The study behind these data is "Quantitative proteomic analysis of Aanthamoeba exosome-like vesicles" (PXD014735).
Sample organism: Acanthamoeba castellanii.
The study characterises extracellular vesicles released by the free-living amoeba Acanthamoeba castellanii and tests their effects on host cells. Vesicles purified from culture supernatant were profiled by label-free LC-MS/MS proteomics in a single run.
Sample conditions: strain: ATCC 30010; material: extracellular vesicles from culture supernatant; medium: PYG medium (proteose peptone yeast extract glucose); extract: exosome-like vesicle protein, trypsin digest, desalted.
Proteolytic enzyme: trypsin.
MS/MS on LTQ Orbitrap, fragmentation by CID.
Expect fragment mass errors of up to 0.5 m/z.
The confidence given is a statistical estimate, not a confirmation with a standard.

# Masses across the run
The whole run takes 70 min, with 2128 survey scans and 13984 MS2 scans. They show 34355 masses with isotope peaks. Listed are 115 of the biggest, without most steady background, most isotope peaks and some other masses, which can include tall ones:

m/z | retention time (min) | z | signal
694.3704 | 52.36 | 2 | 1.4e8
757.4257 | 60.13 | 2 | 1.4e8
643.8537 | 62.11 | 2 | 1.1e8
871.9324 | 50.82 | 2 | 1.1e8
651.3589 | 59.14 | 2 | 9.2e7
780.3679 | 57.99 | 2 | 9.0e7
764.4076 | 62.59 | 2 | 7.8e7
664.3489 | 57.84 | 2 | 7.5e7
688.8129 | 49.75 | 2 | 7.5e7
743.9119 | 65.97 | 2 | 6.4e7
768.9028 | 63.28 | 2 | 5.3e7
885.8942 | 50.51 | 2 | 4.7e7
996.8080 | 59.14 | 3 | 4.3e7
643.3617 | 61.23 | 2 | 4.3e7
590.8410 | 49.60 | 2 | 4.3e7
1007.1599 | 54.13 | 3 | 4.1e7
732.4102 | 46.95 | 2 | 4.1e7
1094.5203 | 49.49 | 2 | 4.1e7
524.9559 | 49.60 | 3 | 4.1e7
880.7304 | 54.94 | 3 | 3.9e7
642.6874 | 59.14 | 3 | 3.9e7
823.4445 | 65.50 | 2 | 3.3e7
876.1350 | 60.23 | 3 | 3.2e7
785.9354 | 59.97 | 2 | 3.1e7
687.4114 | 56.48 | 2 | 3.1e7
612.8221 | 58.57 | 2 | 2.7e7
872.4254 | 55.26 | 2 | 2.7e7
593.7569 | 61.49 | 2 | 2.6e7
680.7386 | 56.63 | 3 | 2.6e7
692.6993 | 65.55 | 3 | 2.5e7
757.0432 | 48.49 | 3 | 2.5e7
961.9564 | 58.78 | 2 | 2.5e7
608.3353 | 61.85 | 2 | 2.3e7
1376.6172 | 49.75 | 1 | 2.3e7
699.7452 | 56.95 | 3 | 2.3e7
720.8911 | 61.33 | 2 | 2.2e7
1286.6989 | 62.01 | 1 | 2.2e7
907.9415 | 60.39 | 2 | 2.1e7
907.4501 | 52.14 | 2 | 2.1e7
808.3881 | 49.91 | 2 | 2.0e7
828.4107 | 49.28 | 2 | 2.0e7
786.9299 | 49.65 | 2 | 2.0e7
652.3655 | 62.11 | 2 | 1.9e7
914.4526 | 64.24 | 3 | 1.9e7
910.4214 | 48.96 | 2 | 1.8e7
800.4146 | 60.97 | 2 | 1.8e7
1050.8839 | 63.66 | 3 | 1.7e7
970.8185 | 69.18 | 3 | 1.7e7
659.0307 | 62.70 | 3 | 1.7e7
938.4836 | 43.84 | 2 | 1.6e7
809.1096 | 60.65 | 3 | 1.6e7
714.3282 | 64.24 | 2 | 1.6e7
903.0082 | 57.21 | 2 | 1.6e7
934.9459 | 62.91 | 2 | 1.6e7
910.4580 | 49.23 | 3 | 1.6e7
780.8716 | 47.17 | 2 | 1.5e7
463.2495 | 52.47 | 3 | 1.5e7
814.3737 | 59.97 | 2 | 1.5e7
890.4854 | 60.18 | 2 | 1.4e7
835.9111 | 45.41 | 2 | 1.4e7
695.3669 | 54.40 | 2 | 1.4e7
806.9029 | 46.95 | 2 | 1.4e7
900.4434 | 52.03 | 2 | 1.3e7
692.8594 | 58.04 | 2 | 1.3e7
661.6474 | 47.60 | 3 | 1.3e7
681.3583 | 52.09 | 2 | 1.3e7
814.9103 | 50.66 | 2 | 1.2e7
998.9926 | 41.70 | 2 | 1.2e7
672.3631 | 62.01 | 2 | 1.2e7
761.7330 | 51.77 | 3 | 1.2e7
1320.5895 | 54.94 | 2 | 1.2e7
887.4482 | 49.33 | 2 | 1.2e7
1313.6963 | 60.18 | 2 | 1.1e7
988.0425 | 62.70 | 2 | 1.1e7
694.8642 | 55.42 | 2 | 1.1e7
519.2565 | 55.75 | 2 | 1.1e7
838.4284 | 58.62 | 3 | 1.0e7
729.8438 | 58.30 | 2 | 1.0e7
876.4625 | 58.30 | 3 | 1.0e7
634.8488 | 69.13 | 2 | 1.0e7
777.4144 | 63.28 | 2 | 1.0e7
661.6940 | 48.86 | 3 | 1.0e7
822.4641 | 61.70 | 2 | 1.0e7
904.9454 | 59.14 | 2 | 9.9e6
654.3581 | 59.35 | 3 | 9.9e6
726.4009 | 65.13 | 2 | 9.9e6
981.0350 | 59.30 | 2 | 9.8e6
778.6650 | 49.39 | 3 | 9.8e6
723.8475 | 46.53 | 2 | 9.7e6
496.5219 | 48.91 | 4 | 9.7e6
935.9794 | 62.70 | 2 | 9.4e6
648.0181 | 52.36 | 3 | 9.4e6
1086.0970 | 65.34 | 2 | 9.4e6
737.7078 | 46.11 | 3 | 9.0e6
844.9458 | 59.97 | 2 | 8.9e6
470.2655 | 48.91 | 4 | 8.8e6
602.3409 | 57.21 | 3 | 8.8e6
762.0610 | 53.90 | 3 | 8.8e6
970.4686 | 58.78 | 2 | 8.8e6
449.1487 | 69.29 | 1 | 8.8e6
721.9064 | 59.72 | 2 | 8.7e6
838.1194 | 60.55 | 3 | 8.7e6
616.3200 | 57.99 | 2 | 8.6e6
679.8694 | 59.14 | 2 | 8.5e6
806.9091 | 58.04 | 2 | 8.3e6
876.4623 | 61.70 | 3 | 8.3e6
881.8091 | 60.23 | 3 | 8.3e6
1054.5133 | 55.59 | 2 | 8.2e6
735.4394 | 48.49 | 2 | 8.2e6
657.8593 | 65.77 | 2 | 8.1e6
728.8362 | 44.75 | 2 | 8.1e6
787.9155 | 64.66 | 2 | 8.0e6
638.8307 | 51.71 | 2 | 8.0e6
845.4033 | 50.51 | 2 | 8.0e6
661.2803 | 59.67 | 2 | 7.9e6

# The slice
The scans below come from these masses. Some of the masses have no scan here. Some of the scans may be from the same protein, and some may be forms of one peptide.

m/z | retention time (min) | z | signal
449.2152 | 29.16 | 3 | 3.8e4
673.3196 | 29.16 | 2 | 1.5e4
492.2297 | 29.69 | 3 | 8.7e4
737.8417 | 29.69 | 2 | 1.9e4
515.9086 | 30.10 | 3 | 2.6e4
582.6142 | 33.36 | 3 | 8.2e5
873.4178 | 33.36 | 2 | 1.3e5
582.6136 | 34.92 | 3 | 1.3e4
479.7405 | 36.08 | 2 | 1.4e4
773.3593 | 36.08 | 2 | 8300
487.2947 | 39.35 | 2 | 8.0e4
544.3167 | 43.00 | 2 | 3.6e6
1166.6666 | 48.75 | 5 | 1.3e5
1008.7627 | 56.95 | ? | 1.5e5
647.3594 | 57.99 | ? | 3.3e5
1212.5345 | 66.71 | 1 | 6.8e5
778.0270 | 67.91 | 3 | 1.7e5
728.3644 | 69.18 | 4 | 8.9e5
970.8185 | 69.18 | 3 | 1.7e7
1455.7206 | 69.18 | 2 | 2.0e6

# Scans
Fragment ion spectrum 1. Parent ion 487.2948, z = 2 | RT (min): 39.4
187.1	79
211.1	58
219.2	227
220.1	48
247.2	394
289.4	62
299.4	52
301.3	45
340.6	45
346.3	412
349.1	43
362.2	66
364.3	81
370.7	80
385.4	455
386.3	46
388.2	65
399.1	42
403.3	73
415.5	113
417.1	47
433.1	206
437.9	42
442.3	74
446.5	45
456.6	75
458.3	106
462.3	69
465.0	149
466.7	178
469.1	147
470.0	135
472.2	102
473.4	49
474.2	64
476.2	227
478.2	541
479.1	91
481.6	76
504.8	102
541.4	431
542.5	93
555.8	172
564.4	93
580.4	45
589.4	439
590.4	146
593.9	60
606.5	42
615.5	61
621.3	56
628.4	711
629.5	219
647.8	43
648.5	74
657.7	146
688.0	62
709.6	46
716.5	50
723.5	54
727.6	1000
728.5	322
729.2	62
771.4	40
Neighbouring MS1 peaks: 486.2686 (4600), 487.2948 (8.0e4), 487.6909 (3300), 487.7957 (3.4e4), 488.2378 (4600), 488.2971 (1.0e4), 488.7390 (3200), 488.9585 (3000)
Assignments: 385.4 = y3 | 541.4 = y5 | 628.4 = y6 | 727.6 = y7 | 364.3 = y7++ | 247.2 = b2 | 346.3 = b3 | 589.4 = b6 | 709.6 = y7-H2O | 219.2 = a2 | 478.2 = parent-H2O++ | 386.3 = y3 isotope | 542.5 = y5 isotope | 590.4 = b6 isotope | 629.5 = y6 isotope | 728.5 = y7 isotope
Top hit: VFVSGVPIR [0.99]
Protein: Inosineuridine preferring nucleoside hydrolase family protein (ACA1_101060, L8GG65)

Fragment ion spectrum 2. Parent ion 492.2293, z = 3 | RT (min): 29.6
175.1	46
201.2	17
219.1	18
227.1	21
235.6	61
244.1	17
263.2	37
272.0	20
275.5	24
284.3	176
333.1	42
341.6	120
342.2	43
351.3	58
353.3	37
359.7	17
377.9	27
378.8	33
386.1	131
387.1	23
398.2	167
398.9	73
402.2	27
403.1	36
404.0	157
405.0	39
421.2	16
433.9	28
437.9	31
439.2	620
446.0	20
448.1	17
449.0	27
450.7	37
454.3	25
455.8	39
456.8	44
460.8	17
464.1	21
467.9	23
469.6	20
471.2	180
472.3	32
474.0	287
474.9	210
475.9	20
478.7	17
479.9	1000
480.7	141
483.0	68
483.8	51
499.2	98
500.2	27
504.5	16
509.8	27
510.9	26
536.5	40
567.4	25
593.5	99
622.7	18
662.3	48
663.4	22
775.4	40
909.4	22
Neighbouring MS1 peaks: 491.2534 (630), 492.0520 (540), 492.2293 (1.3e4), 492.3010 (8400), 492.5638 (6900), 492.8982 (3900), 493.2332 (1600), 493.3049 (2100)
Assignments: 175.1 = y1 | 333.1 = y3 | 567.4 = y5 | 284.3 = y5++ | 341.6 = y6++ | 398.2 = y7++ | 479.9 = y8++ | 593.5 = y10++ | 404.0 = b3 | 386.1 = b3-H2O | 499.2 = b4-H2O | 471.2 = y8-NH3++ or y8-H2O++ | 405.0 = b3 isotope | 500.2 = b4-H2O isotope
Top hit: EC[Carbamidomethyl]NIYLDPHSAR [0.99]
Protein: Inosineuridine preferring nucleoside hydrolase family protein (ACA1_101060, L8GG65)

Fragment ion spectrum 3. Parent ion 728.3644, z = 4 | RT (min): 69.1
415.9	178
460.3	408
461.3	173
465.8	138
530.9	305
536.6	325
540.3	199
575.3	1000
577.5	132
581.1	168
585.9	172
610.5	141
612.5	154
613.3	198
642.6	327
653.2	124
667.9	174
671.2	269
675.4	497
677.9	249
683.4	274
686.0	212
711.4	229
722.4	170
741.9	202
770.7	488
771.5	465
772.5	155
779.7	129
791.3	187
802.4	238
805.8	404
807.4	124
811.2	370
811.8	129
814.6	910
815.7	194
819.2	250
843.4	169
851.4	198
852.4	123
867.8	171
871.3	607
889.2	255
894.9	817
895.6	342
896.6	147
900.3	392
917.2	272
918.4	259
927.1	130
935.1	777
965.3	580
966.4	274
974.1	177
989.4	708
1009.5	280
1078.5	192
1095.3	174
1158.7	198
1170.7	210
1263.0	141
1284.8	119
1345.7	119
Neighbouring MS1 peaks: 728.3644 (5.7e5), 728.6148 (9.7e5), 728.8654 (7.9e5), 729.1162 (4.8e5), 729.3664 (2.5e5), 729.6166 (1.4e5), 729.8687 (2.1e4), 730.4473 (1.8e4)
Assignments: 460.3 = y4 | 575.3 = y5 | 722.4 = y6 | 851.4 = y7 | 965.3 = y8 | 1078.5 = y9 | 613.3 = y10++ | 770.7 = y12++ | 814.6 = y13++ | 871.3 = y14++ | 935.1 = y15++ | 895.6 = b9 | 1170.7 = b11 | 642.6 = b12++ | 686.0 = b13++ | 843.4 = b15++ | 917.2 = b16++ | 1095.3 = b19++ | 807.4 = b8-NH3 | 461.3 = y4 isotope | 852.4 = y7 isotope | 896.6 = b9 isotope | 966.4 = y8 isotope
Top hit: LVPLDATNAFQLSWEFLNEFDDVAR [0.99]
Protein: Inosineuridine preferring nucleoside hydrolase family protein (ACA1_101060, L8GG65)

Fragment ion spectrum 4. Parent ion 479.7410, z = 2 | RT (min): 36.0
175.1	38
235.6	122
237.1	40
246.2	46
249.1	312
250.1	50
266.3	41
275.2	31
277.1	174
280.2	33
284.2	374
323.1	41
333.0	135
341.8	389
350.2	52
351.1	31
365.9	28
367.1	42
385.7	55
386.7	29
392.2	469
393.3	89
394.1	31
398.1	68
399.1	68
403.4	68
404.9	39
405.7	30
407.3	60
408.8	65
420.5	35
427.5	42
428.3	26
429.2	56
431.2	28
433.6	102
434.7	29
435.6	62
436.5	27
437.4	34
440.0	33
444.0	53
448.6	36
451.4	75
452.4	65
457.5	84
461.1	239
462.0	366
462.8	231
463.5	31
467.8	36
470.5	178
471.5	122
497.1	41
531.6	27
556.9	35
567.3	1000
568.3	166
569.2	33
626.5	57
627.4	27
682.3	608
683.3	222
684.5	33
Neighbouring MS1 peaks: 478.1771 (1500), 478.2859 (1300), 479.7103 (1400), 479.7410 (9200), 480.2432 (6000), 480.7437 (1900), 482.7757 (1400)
Against scan 2, this peptide measures about 516.20 Da lighter. Recurring here: that scan's y1, y3, y5, y5++ and y6++.
Assignments: 175.1 = y1 | 246.2 = y2 | 333.0 = y3 | 235.6 = y4++ | 567.3 = y5 | 284.2 = y5++ | 682.3 = y6 | 341.8 = y6++ | 277.1 = b2 | 392.2 = b3 | 249.1 = a2 | 393.3 = b3 isotope | 568.3 = y5 isotope | 683.3 = y6 isotope
Top hit: YLDPHSAR [0.99]
Protein: Inosineuridine preferring nucleoside hydrolase family protein (ACA1_101060, L8GG65)

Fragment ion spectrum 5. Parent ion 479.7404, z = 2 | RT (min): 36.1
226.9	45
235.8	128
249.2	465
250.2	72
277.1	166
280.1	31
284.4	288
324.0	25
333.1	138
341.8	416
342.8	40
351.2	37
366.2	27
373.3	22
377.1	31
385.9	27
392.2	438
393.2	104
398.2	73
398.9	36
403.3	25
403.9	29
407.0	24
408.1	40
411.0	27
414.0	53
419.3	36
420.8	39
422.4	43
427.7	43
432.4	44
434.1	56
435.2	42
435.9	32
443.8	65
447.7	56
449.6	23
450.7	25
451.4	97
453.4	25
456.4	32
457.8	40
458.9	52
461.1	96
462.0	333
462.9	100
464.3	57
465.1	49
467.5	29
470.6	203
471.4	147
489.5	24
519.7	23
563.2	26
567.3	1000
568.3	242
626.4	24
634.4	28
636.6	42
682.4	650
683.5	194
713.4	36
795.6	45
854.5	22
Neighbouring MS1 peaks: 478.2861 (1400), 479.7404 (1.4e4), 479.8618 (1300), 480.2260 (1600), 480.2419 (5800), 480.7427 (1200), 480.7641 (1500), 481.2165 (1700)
Same precursor as scan 4 and at about the same time. Shared peaks include scan 4's b2, b3, y3, y4++, y5, y5++, y6 and y6++.
Assignments: 333.1 = y3 | 235.8 = y4++ | 567.3 = y5 | 284.4 = y5++ | 682.4 = y6 | 341.8 = y6++ | 277.1 = b2 | 392.2 = b3 | 626.4 = b5 | 713.4 = b6 | 249.2 = a2 | 470.6 = parent-H2O++ | 393.2 = b3 isotope | 568.3 = y5 isotope | 683.5 = y6 isotope
Top hit: YLDPHSAR [0.99]
Protein: Inosineuridine preferring nucleoside hydrolase family protein (ACA1_101060, L8GG65)

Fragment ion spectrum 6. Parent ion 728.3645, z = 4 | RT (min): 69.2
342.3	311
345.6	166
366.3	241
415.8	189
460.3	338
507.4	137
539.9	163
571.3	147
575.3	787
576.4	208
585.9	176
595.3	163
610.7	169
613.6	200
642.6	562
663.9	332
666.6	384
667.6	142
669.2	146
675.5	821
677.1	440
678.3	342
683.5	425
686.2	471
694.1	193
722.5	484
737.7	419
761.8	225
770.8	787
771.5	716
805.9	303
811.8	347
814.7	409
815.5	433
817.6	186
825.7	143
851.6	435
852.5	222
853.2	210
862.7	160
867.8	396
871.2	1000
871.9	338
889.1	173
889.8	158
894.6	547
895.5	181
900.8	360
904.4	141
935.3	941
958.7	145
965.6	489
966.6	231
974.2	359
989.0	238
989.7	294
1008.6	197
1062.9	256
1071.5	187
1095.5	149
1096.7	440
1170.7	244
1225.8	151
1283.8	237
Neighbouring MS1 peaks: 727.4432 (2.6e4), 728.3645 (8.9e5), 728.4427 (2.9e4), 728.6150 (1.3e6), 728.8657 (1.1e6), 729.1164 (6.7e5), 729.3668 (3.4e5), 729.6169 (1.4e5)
The same precursor as scan 3 and at about the same time. The peaks in common include scan 3's y6, y7, y8, y10++, y12++, y13++, y14++ and y15++.
Assignments: 460.3 = y4 | 575.3 = y5 | 722.5 = y6 | 851.6 = y7 | 965.6 = y8 | 539.9 = y9++ | 1225.8 = y10 | 613.6 = y10++ | 770.8 = y12++ | 814.7 = y13++ | 871.2 = y14++ | 935.3 = y15++ | 1008.6 = y16++ | 1170.7 = b11 | 642.6 = b12++ | 686.2 = b13++ | 1095.5 = b19++ | 677.1 = b13-H2O++ | 1283.8 = b12 or b22++ | 576.4 = y5 isotope | 852.5 = y7 isotope | 966.6 = y8 isotope
Top hit: LVPLDATNAFQLSWEFLNEFDDVAR [0.99]
Protein: Inosineuridine preferring nucleoside hydrolase family protein (ACA1_101060, L8GG65)

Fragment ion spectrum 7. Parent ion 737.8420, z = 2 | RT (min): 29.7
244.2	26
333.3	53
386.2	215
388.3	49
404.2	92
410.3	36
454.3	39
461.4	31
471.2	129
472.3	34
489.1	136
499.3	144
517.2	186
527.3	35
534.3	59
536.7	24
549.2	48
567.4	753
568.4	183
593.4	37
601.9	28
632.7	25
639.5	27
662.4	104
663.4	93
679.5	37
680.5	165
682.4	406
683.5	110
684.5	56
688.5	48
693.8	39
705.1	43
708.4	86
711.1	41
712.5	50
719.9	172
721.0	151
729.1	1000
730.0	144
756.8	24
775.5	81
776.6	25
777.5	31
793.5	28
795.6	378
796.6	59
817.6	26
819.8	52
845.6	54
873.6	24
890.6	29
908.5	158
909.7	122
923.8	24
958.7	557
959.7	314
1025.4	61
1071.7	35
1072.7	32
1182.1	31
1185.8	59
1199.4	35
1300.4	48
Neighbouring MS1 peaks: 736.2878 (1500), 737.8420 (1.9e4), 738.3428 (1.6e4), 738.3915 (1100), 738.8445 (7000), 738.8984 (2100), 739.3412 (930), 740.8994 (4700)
Same neutral mass as scan 2, at another charge and at about the same time. The peaks in common include scan 2's b3, y3, y5 and y10++.
Assignments: 333.3 = y3 | 567.4 = y5 | 682.4 = y6 | 795.6 = y7 | 958.7 = y8 | 1071.7 = y9 | 1185.8 = y10 | 593.4 = y10++ | 404.2 = b3 | 517.2 = b4 | 680.5 = b5 | 793.5 = b6 | 908.5 = b7 | 777.5 = y7-H2O | 386.2 = b3-H2O | 499.3 = b4-H2O | 662.4 = b5-H2O | 775.5 = b6-H2O | 890.6 = b7-H2O | 729.1 = parent-H2O++ | 568.4 = y5 isotope | 683.5 = y6 isotope | 796.6 = y7 isotope | 959.7 = y8 isotope
Top hit: EC[Carbamidomethyl]NIYLDPHSAR [0.99]
Protein: Inosineuridine preferring nucleoside hydrolase family protein (ACA1_101060, L8GG65)

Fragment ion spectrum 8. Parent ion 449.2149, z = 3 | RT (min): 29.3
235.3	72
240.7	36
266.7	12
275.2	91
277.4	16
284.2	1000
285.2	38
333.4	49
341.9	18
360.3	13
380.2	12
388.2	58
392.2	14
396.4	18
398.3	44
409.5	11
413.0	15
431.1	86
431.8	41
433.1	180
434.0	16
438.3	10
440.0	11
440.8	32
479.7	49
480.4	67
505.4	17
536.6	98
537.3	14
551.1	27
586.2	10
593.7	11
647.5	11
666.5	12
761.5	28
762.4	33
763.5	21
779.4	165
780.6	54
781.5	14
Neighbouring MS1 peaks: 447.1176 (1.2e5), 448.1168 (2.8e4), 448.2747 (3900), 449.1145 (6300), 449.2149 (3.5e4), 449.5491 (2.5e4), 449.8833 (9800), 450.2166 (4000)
Against scan 2, this peptide measures about 129.04 Da lighter. Recurring here: that scan's y5++, y7++ and y8++. Shifted by that mass: scan 2's b3 to 275.2 (b2 here).
Assignments: 284.2 = y5++ | 398.3 = y7++ | 479.7 = y8++ | 536.6 = y9++ | 275.2 = b2 | 388.2 = b3 | 779.4 = b6 | 762.4 = b6-NH3 | 763.5 = b6-NH3 isotope | 780.6 = b6 isotope
Top hit: C[Carbamidomethyl]NIYLDPHSAR [0.99]
Protein: Inosineuridine preferring nucleoside hydrolase family protein (ACA1_101060, L8GG65)

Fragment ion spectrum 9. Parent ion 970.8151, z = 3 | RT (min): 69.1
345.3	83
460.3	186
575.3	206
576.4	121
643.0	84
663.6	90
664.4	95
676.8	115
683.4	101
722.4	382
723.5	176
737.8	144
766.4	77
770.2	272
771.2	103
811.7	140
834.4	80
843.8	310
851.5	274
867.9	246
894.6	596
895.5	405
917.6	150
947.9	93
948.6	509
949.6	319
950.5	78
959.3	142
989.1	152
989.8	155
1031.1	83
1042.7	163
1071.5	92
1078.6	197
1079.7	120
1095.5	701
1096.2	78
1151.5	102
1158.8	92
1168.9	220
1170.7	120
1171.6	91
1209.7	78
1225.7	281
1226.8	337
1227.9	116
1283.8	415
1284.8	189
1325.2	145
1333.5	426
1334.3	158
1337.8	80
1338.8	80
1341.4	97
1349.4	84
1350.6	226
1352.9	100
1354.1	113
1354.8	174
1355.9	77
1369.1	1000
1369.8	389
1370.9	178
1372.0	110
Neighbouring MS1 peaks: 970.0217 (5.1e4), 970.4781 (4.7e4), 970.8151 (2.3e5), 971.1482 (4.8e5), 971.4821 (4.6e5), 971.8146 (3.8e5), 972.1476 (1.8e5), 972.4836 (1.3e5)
Same neutral mass as scan 3, in a different charge state and at about the same time. Recurring here: that scan's b11, b15++, b19++, y4, y5, y6, y7 and y9.
Assignments: 345.3 = y3 | 460.3 = y4 | 575.3 = y5 | 722.4 = y6 | 851.5 = y7 | 1078.6 = y9 | 1225.7 = y10 | 1354.8 = y11 | 1151.5 = y19++ | 1042.7 = b10 | 1170.7 = b11 | 843.8 = b15++ | 1095.5 = b19++ | 1168.9 = b20++ | 1333.5 = b23++ | 1369.1 = b24++ | 770.2 = b14-H2O++ | 1283.8 = b12 or b22++ | 723.5 = y6 isotope | 1079.7 = y9 isotope | 1171.6 = b11 isotope | 1355.9 = y11 isotope
Top hit: LVPLDATNAFQLSWEFLNEFDDVAR [0.99]
Protein: Inosineuridine preferring nucleoside hydrolase family protein (ACA1_101060, L8GG65)

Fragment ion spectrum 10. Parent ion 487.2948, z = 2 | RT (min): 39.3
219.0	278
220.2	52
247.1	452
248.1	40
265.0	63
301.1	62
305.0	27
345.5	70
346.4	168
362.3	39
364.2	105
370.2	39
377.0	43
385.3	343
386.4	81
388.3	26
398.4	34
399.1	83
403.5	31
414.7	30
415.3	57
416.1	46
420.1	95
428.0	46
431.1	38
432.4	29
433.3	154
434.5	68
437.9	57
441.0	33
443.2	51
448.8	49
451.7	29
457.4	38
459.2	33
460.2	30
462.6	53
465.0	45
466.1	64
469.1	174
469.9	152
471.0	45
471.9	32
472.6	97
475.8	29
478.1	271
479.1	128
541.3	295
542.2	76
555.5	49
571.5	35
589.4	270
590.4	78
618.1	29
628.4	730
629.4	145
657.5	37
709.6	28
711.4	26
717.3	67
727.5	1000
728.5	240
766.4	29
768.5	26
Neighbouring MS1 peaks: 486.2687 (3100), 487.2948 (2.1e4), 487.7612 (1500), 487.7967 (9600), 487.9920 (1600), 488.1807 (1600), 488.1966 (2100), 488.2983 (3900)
Same precursor as scan 1 and at about the same time. The peaks in common include scan 1's b2, b3, b6, y3, y5, y6, y7 and y7++.
Assignments: 385.3 = y3 | 541.3 = y5 | 628.4 = y6 | 727.5 = y7 | 364.2 = y7++ | 247.1 = b2 | 346.4 = b3 | 433.3 = b4 | 589.4 = b6 | 415.3 = b4-H2O | 219.0 = a2 | 478.1 = parent-H2O++ | 386.4 = y3 isotope | 542.2 = y5 isotope | 590.4 = b6 isotope | 629.4 = y6 isotope | 728.5 = y7 isotope
Top hit: VFVSGVPIR [0.99]
Protein: Inosineuridine preferring nucleoside hydrolase family protein (ACA1_101060, L8GG65)

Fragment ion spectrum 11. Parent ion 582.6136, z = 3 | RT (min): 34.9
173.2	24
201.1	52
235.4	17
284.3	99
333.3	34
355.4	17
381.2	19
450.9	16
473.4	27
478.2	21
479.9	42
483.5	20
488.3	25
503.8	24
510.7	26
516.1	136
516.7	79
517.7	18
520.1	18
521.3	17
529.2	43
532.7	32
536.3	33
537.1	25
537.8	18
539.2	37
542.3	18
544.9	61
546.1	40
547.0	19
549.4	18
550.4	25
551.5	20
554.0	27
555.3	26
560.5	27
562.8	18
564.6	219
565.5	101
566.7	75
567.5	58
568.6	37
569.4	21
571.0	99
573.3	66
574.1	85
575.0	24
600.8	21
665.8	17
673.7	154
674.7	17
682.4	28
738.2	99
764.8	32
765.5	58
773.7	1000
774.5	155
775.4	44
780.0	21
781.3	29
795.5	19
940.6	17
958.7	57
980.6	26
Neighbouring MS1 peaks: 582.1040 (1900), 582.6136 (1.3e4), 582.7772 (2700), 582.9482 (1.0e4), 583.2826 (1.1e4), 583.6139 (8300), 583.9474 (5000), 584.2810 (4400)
Compared with scan 7, this peptide measures about 271.15 Da heavier. Recurring here: scan 7's y3, y6, y7 and y8.
Assignments: 333.3 = y3 | 284.3 = y5++ | 682.4 = y6 | 795.5 = y7 | 958.7 = y8 | 479.9 = y8++ | 673.7 = y11++ | 738.2 = y12++ | 773.7 = y13++ | 516.1 = y13+++ | 201.1 = b2 | 550.4 = y5-NH3 | 173.2 = a2
Top hit: TVAEC[Carbamidomethyl]NIYLDPHSAR [0.99]
Protein: Inosineuridine preferring nucleoside hydrolase family protein (ACA1_101060, L8GG65)

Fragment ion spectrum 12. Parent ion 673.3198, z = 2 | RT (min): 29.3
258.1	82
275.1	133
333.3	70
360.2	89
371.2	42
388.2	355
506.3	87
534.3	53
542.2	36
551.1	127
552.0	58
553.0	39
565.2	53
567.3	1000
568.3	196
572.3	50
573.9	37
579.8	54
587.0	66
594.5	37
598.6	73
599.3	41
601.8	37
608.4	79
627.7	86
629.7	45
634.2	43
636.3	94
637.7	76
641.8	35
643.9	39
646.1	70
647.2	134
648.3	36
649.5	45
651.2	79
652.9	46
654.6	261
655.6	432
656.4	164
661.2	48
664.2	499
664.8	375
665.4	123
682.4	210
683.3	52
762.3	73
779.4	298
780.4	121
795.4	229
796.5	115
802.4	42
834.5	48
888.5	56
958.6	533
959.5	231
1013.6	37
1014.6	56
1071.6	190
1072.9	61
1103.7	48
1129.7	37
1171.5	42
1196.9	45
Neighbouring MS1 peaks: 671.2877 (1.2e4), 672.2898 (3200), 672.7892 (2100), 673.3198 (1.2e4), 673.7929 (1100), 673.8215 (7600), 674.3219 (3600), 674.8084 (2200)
Same neutral mass as scan 8, in a different charge state and at about the same time. Shared peaks include scan 8's b2, b3 and b6.
Assignments: 333.3 = y3 | 567.3 = y5 | 682.4 = y6 | 795.4 = y7 | 958.6 = y8 | 1071.6 = y9 | 275.1 = b2 | 388.2 = b3 | 551.1 = b4 | 779.4 = b6 | 1013.6 = b8 | 1171.5 = b10 | 258.1 = b2-NH3 | 371.2 = b3-NH3 | 534.3 = b4-NH3 | 762.3 = b6-NH3 | 360.2 = a3 | 636.3 = a5 | 664.2 = parent-H2O++ | 552.0 = b4 isotope | 568.3 = y5 isotope | 683.3 = y6 isotope | 780.4 = b6 isotope | 796.5 = y7 isotope | 959.5 = y8 isotope
Top hit: C[Carbamidomethyl]NIYLDPHSAR [0.99]
Protein: Inosineuridine preferring nucleoside hydrolase family protein (ACA1_101060, L8GG65)

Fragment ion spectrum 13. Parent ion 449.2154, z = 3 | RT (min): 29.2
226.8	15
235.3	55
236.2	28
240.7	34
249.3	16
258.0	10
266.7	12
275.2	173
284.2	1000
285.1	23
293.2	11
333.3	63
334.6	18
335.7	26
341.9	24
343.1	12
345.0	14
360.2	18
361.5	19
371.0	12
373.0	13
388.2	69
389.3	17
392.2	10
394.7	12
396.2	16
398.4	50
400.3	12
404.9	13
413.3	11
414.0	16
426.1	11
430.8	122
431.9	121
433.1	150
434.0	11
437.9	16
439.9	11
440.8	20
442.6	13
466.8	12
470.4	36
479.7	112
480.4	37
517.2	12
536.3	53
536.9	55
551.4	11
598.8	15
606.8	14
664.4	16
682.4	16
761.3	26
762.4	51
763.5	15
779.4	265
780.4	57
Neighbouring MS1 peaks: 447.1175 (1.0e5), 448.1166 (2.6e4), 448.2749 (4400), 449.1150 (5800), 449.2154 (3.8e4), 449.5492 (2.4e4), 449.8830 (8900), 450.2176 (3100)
Same neutral mass as scan 12, at another charge and at about the same time. Recurring here: scan 12's b2, b3, b6 and y3.
Assignments: 333.3 = y3 | 470.4 = y4 | 284.2 = y5++ | 341.9 = y6++ | 398.4 = y7++ | 479.7 = y8++ | 536.3 = y9++ | 275.2 = b2 | 388.2 = b3 | 779.4 = b6 | 761.3 = b6-H2O | 762.4 = b6-NH3 | 389.3 = b3 isotope | 763.5 = b6-NH3 isotope | 780.4 = b6 isotope
Top hit: C[Carbamidomethyl]NIYLDPHSAR [0.99]
Protein: Inosineuridine preferring nucleoside hydrolase family protein (ACA1_101060, L8GG65)

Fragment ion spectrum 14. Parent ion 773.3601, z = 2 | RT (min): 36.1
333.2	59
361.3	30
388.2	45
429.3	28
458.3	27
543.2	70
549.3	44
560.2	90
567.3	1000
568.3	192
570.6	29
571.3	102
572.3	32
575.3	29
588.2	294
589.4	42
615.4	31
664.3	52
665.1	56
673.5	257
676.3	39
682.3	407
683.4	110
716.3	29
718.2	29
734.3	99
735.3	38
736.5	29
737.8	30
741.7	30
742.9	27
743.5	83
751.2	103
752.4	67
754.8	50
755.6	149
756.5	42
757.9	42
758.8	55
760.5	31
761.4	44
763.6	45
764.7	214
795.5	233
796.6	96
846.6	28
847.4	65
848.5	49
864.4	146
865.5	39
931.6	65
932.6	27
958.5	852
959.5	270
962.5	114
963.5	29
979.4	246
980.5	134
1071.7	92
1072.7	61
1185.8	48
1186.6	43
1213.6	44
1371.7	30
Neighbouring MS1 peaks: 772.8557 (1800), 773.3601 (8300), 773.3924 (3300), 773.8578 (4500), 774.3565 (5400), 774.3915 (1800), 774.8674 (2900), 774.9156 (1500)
Compared with scan 7, the neutral mass is about 71.04 Da heavier. Shared peaks include scan 7's y5, y6, y7, y8, y9 and y10. Shifted by that mass: scan 7's b4 to 588.2 (b5 here), b5 to 751.2 (b6 here), b6 to 864.4 (b7 here), b7 to 979.4 (b8 here).
Assignments: 567.3 = y5 | 682.3 = y6 | 795.5 = y7 | 958.5 = y8 | 1071.7 = y9 | 1185.8 = y10 | 673.5 = y11++ | 361.3 = b3 | 588.2 = b5 | 751.2 = b6 | 864.4 = b7 | 979.4 = b8 | 1213.6 = b10 | 1371.7 = b12 | 549.3 = y5-H2O | 458.3 = b4-NH3 | 571.3 = b5-NH3 | 734.3 = b6-NH3 | 847.4 = b7-NH3 | 962.5 = b8-NH3 | 560.2 = a5 | 764.7 = parent-H2O++ | 568.3 = y5 isotope | 572.3 = b5-NH3 isotope | 589.4 = b5 isotope | 683.4 = y6 isotope | 735.3 = b6-NH3 isotope | 796.6 = y7 isotope | 865.5 = b7 isotope | 959.5 = y8 isotope | 963.5 = b8-NH3 isotope | 980.5 = b8 isotope | 1072.7 = y9 isotope | 1186.6 = y10 isotope
Top hit: AEC[Carbamidomethyl]NIYLDPHSAR [0.99]
Protein: Inosineuridine preferring nucleoside hydrolase family protein (ACA1_101060, L8GG65)

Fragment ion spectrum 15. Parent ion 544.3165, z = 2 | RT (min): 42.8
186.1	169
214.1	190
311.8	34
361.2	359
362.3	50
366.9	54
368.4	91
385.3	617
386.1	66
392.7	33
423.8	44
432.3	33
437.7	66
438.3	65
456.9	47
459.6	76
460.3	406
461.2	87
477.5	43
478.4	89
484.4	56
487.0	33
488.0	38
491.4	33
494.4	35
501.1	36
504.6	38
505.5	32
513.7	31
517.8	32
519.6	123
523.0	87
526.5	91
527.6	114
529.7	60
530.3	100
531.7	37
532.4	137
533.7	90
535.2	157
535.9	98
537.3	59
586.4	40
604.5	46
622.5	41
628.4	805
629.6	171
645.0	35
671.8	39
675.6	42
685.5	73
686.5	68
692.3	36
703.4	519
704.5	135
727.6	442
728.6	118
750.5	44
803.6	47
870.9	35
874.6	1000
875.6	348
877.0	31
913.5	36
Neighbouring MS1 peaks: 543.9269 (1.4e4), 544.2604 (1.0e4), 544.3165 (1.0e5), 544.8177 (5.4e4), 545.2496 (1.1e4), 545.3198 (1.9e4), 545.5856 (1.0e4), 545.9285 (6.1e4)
Against scan 1, the neutral mass is about 114.04 Da heavier. Recurring here: scan 1's y3, y6 and y7. Shifted by that mass: scan 1's b2 to 361.2 (b3 here), b3 to 460.3 (b4 here), b6 to 703.4 (b7 here).
Assignments: 385.3 = y3 | 484.4 = y4 | 628.4 = y6 | 727.6 = y7 | 874.6 = y8 | 214.1 = b2 | 361.2 = b3 | 460.3 = b4 | 604.5 = b6 | 703.4 = b7 | 913.5 = b9 | 478.4 = y9-H2O++ | 530.3 = b5-NH3 | 586.4 = b6-H2O | 186.1 = a2 | 432.3 = a4 | 535.2 = parent-H2O++ | 362.3 = b3 isotope | 386.1 = y3 isotope | 461.2 = b4 isotope | 629.6 = y6 isotope | 704.5 = b7 isotope | 728.6 = y7 isotope | 875.6 = y8 isotope
Top hit: NVFVSGVPIR [0.99]
Protein: Inosineuridine preferring nucleoside hydrolase family protein (ACA1_101060, L8GG65)

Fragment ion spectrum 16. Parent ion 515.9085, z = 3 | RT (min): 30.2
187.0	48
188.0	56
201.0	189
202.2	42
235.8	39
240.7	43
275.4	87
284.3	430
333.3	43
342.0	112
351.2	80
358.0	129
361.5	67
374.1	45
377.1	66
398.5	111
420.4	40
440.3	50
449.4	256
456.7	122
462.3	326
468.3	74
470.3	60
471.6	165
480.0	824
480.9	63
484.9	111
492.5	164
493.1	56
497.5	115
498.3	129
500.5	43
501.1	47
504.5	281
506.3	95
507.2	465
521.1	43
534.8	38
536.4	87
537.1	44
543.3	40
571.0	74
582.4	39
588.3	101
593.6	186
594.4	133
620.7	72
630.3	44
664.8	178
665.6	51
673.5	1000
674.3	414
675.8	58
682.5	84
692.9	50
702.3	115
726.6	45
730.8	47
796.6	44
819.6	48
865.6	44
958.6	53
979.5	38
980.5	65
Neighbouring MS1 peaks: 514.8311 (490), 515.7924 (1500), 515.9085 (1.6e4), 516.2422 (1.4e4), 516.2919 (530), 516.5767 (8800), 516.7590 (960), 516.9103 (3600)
The same neutral mass as scan 14, in a different charge state, but 6 min earlier. The peaks in common include scan 14's b5, b8, y6, y8 and y11++.
Assignments: 470.3 = y4 | 284.3 = y5++ | 682.5 = y6 | 342.0 = y6++ | 398.5 = y7++ | 958.6 = y8 | 480.0 = y8++ | 536.4 = y9++ | 358.0 = y9+++ | 593.6 = y10++ | 673.5 = y11++ | 449.4 = y11+++ | 492.5 = y12+++ | 201.0 = b2 | 588.3 = b5 | 979.5 = b8
Top hit: AEC[Carbamidomethyl]NIYLDPHSAR [0.99]
Protein: Inosineuridine preferring nucleoside hydrolase family protein (ACA1_101060, L8GG65)

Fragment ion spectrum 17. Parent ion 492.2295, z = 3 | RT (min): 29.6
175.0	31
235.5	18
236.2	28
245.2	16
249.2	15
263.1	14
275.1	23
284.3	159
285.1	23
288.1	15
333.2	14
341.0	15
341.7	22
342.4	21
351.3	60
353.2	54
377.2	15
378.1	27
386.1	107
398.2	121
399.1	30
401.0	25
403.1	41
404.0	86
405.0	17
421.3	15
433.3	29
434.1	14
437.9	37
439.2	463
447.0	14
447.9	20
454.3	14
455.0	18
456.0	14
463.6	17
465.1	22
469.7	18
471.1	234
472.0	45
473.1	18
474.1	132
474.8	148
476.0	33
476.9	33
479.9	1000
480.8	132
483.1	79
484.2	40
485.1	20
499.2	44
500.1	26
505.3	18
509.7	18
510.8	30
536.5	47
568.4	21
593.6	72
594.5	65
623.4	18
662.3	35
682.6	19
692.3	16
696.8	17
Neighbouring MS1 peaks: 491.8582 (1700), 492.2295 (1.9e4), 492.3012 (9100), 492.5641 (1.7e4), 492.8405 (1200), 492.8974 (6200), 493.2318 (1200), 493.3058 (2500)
Same precursor as scan 2 and at about the same time. Shared peaks include that scan's b3, y1, y5++, y6++, y7++ and y8++.
Assignments: 175.0 = y1 | 284.3 = y5++ | 341.7 = y6++ | 398.2 = y7++ | 479.9 = y8++ | 536.5 = y9++ | 404.0 = b3 | 386.1 = b3-H2O | 499.2 = b4-H2O | 662.3 = b5-H2O | 471.1 = y8-H2O++ or y8-NH3++ | 405.0 = b3 isotope
Top hit: EC[Carbamidomethyl]NIYLDPHSAR [0.99]
Protein: Inosineuridine preferring nucleoside hydrolase family protein (ACA1_101060, L8GG65)

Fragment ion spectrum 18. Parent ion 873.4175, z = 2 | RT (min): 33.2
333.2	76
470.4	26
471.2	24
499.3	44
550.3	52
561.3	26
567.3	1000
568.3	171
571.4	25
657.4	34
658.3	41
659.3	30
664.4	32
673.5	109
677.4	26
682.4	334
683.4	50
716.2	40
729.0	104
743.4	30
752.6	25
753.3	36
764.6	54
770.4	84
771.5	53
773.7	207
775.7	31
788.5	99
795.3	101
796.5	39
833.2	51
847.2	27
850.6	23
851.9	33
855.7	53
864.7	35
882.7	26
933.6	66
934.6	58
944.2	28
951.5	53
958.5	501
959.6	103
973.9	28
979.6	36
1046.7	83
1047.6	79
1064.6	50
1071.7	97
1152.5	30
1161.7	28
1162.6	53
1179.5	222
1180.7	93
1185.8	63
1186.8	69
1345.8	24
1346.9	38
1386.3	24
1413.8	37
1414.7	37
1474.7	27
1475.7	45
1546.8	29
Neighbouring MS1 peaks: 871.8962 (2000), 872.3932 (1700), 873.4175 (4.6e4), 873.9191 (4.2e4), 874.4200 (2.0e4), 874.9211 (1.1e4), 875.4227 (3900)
Same neutral mass as scan 11, at another charge, but 2 min earlier. Shared peaks include that scan's y3, y6, y7, y8, y11++ and y13++.
Assignments: 333.2 = y3 | 470.4 = y4 | 567.3 = y5 | 682.4 = y6 | 795.3 = y7 | 958.5 = y8 | 1071.7 = y9 | 1185.8 = y10 | 1345.8 = y11 | 673.5 = y11++ | 1474.7 = y12 | 773.7 = y13++ | 561.3 = b5 | 788.5 = b7 | 951.5 = b8 | 1064.6 = b9 | 1179.5 = b10 | 1413.8 = b12 | 550.3 = y5-NH3 | 729.0 = y12-H2O++ | 657.4 = b6-H2O | 658.3 = b6-NH3 | 770.4 = b7-H2O | 933.6 = b8-H2O | 1046.7 = b9-H2O | 1161.7 = b10-H2O | 1162.6 = b10-NH3 | 568.3 = y5 isotope | 683.4 = y6 isotope | 796.5 = y7 isotope | 959.6 = y8 isotope | 1180.7 = b10 isotope | 1414.7 = b12 isotope
Top hit: TVAEC[Carbamidomethyl]NIYLDPHSAR [0.99]
Protein: Inosineuridine preferring nucleoside hydrolase family protein (ACA1_101060, L8GG65)

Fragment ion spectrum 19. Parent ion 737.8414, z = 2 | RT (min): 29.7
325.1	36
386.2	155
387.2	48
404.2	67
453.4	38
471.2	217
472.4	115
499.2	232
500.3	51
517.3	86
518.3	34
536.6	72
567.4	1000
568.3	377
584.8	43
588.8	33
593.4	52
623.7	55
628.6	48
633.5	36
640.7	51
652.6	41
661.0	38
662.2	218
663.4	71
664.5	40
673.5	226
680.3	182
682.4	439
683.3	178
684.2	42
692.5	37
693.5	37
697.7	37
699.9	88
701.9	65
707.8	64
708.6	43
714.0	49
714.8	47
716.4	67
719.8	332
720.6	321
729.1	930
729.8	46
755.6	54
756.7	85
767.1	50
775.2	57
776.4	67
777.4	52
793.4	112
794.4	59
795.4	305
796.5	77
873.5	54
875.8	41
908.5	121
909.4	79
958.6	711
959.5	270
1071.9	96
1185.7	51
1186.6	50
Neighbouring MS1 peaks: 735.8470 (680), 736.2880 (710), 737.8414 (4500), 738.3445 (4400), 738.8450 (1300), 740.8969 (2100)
Same precursor as scan 7 and at about the same time. The peaks in common include that scan's b6, b7, y5, y6, y7, y8, y10 and y10++.
Assignments: 567.4 = y5 | 682.4 = y6 | 795.4 = y7 | 958.6 = y8 | 1185.7 = y10 | 593.4 = y10++ | 673.5 = y11++ | 404.2 = b3 | 517.3 = b4 | 680.3 = b5 | 793.4 = b6 | 908.5 = b7 | 386.2 = b3-H2O | 499.2 = b4-H2O | 662.2 = b5-H2O | 776.4 = b6-NH3 | 729.1 = parent-H2O++ | 518.3 = b4 isotope | 568.3 = y5 isotope | 683.3 = y6 isotope | 794.4 = b6 isotope | 796.5 = y7 isotope | 909.4 = b7 isotope | 959.5 = y8 isotope
Top hit: EC[Carbamidomethyl]NIYLDPHSAR [0.99]
Protein: Inosineuridine preferring nucleoside hydrolase family protein (ACA1_101060, L8GG65)

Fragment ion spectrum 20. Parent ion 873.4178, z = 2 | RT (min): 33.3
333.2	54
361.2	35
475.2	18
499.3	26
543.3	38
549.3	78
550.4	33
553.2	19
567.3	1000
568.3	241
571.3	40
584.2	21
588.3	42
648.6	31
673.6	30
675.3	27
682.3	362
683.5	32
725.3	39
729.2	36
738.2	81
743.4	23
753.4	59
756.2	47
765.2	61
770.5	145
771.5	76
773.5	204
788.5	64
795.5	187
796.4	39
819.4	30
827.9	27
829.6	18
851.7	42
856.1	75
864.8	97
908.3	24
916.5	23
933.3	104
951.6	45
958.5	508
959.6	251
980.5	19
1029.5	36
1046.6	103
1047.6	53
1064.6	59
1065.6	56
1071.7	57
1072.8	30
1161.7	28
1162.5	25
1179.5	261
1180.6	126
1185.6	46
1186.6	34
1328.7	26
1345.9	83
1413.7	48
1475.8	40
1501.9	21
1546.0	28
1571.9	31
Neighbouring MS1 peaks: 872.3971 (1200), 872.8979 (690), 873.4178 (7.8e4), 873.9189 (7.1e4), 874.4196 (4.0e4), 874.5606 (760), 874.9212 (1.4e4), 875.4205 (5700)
Same precursor as scan 18 and at about the same time. The peaks in common include scan 18's y5, y6, y7, y8, y9, y10, y11 and y13++.
Assignments: 333.2 = y3 | 567.3 = y5 | 682.3 = y6 | 795.5 = y7 | 958.5 = y8 | 1071.7 = y9 | 1185.6 = y10 | 1345.9 = y11 | 738.2 = y12++ | 773.5 = y13++ | 675.3 = b6 | 788.5 = b7 | 951.6 = b8 | 1064.6 = b9 | 1179.5 = b10 | 1413.7 = b12 | 549.3 = y5-H2O | 1328.7 = y11-NH3 | 543.3 = b5-H2O | 770.5 = b7-H2O | 933.3 = b8-H2O | 1046.6 = b9-H2O | 1161.7 = b10-H2O | 550.4 = y5-H2O isotope | 568.3 = y5 isotope | 683.5 = y6 isotope | 796.4 = y7 isotope | 959.6 = y8 isotope | 1072.8 = y9 isotope | 1180.6 = b10 isotope | 1186.6 = y10 isotope
Top hit: TVAEC[Carbamidomethyl]NIYLDPHSAR [0.99]
Protein: Inosineuridine preferring nucleoside hydrolase family protein (ACA1_101060, L8GG65)

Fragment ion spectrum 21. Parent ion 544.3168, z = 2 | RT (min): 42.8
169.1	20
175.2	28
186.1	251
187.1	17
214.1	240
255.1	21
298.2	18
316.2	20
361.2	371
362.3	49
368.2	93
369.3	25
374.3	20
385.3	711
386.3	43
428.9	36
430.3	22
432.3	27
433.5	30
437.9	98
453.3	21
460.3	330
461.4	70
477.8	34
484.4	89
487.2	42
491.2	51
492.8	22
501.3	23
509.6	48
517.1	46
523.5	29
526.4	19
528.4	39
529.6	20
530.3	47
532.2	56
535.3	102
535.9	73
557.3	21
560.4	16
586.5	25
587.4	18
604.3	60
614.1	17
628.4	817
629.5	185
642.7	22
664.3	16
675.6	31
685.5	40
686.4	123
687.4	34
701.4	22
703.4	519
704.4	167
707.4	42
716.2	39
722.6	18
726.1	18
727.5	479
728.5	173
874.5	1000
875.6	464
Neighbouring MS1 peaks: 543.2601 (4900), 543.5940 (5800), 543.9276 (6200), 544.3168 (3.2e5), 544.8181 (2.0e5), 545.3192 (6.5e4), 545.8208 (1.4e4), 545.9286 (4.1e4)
Same precursor as scan 15 and at about the same time. Recurring here: that scan's b4, b6, b7, y3, y4, y6, y7 and y8.
Assignments: 175.2 = y1 | 385.3 = y3 | 484.4 = y4 | 628.4 = y6 | 727.5 = y7 | 874.5 = y8 | 437.9 = y8++ | 214.1 = b2 | 361.2 = b3 | 460.3 = b4 | 604.3 = b6 | 703.4 = b7 | 368.2 = y3-NH3 | 530.3 = b5-NH3 | 686.4 = b7-NH3 | 186.1 = a2 | 432.3 = a4 | 535.3 = parent-H2O++ | 362.3 = b3 isotope | 369.3 = y3-NH3 isotope | 386.3 = y3 isotope | 461.4 = b4 isotope | 629.5 = y6 isotope | 687.4 = b7-NH3 isotope | 704.4 = b7 isotope | 728.5 = y7 isotope | 875.6 = y8 isotope
Top hit: NVFVSGVPIR [0.99]
Protein: Inosineuridine preferring nucleoside hydrolase family protein (ACA1_101060, L8GG65)

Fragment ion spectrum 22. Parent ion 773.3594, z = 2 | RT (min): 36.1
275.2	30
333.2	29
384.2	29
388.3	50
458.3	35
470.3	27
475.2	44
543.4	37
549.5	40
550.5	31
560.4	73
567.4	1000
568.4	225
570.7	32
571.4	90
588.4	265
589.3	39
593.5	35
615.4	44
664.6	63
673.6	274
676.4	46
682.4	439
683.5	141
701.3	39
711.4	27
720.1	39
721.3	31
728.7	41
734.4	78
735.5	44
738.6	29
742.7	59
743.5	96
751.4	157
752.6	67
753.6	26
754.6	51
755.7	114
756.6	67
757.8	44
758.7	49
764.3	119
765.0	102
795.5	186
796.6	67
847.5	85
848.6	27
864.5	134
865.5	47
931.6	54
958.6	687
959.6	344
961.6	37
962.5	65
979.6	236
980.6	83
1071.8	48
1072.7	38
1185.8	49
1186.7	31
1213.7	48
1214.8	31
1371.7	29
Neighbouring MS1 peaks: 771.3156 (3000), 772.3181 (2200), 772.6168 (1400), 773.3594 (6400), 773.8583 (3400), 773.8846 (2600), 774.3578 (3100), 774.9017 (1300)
The same neutral mass as scan 16, in a different charge state, but 6 min later. Shared peaks include that scan's b5, b8, y4, y6, y8, y10++ and y11++.
Assignments: 470.3 = y4 | 567.4 = y5 | 682.4 = y6 | 795.5 = y7 | 958.6 = y8 | 1071.8 = y9 | 1185.8 = y10 | 593.5 = y10++ | 673.6 = y11++ | 475.2 = b4 | 588.4 = b5 | 751.4 = b6 | 864.5 = b7 | 979.6 = b8 | 1213.7 = b10 | 1371.7 = b12 | 549.5 = y5-H2O | 458.3 = b4-NH3 | 571.4 = b5-NH3 | 734.4 = b6-NH3 | 847.5 = b7-NH3 | 961.6 = b8-H2O | 962.5 = b8-NH3 | 560.4 = a5 | 764.3 = parent-H2O++ | 568.4 = y5 isotope | 589.3 = b5 isotope | 683.5 = y6 isotope | 735.5 = b6-NH3 isotope | 752.6 = b6 isotope | 796.6 = y7 isotope | 848.6 = b7-NH3 isotope | 865.5 = b7 isotope | 959.6 = y8 isotope | 980.6 = b8 isotope | 1072.7 = y9 isotope | 1186.7 = y10 isotope | 1214.8 = b10 isotope
Top hit: AEC[Carbamidomethyl]NIYLDPHSAR [0.99]
Protein: Inosineuridine preferring nucleoside hydrolase family protein (ACA1_101060, L8GG65)

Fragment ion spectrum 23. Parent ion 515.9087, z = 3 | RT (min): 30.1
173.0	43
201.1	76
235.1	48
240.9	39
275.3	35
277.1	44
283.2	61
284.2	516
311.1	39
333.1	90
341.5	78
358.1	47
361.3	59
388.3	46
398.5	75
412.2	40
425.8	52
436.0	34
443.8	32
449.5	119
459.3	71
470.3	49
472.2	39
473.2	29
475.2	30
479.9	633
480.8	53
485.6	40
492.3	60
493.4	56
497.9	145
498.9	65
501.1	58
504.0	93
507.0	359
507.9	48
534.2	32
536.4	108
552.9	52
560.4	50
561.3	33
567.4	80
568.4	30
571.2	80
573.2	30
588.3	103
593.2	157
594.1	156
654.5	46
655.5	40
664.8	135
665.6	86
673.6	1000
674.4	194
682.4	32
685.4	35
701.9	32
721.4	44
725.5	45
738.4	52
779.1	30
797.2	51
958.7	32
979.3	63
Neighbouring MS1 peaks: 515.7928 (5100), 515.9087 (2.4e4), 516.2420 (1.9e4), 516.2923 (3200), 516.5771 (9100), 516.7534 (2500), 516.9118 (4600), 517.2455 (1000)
The same neutral mass as scan 22, at another charge, but 6 min earlier. Shared peaks include scan 22's b4, b5, b8, y4, y5, y6, y10++ and y11++.
Assignments: 470.3 = y4 | 567.4 = y5 | 284.2 = y5++ | 682.4 = y6 | 479.9 = y8++ | 536.4 = y9++ | 593.2 = y10++ | 673.6 = y11++ | 449.5 = y11+++ | 201.1 = b2 | 475.2 = b4 | 588.3 = b5 | 979.3 = b8 | 571.2 = b5-NH3 | 333.1 = y3 or a3 | 568.4 = y5 isotope
Top hit: AEC[Carbamidomethyl]NIYLDPHSAR [0.99]
Protein: Inosineuridine preferring nucleoside hydrolase family protein (ACA1_101060, L8GG65)

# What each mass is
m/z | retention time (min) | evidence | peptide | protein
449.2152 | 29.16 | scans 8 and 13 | C[Carbamidomethyl]NIYLDPHSAR | Inosineuridine preferring nucleoside hydrolase family protein (L8GG65)
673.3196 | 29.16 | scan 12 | C[Carbamidomethyl]NIYLDPHSAR | Inosineuridine preferring nucleoside hydrolase family protein (L8GG65)
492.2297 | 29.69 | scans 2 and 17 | EC[Carbamidomethyl]NIYLDPHSAR | Inosineuridine preferring nucleoside hydrolase family protein (L8GG65)
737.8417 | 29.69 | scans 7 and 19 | EC[Carbamidomethyl]NIYLDPHSAR | Inosineuridine preferring nucleoside hydrolase family protein (L8GG65)
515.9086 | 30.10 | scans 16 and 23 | AEC[Carbamidomethyl]NIYLDPHSAR | Inosineuridine preferring nucleoside hydrolase family protein (L8GG65)
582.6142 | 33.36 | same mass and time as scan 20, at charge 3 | TVAEC[Carbamidomethyl]NIYLDPHSAR | Inosineuridine preferring nucleoside hydrolase family protein (L8GG65)
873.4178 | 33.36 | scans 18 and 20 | TVAEC[Carbamidomethyl]NIYLDPHSAR | Inosineuridine preferring nucleoside hydrolase family protein (L8GG65)
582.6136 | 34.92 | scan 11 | TVAEC[Carbamidomethyl]NIYLDPHSAR | Inosineuridine preferring nucleoside hydrolase family protein (L8GG65)
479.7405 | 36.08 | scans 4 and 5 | YLDPHSAR | Inosineuridine preferring nucleoside hydrolase family protein (L8GG65)
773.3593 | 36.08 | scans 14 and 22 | AEC[Carbamidomethyl]NIYLDPHSAR | Inosineuridine preferring nucleoside hydrolase family protein (L8GG65)
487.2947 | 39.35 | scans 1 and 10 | VFVSGVPIR | Inosineuridine preferring nucleoside hydrolase family protein (L8GG65)
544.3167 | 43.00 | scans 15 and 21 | NVFVSGVPIR | Inosineuridine preferring nucleoside hydrolase family protein (L8GG65)
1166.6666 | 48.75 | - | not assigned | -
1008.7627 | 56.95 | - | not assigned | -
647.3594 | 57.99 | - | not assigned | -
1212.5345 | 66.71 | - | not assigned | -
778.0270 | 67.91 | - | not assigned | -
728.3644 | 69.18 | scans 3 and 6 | LVPLDATNAFQLSWEFLNEFDDVAR | Inosineuridine preferring nucleoside hydrolase family protein (L8GG65)
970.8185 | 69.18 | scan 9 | LVPLDATNAFQLSWEFLNEFDDVAR | Inosineuridine preferring nucleoside hydrolase family protein (L8GG65)
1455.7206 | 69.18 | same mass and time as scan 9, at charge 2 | LVPLDATNAFQLSWEFLNEFDDVAR | Inosineuridine preferring nucleoside hydrolase family protein (L8GG65)

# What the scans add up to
- Scans 1, 2, 3, 4, 5, 6, 7, 8, 9, 10, 11, 12, 13, 14, 15, 16, 17, 18, 19, 20, 21, 22 and 23: 8 peptides of Inosineuridine preferring nucleoside hydrolase family protein (ACA1_101060, L8GG65). These scans cover residues 196-245 of its 340 residues.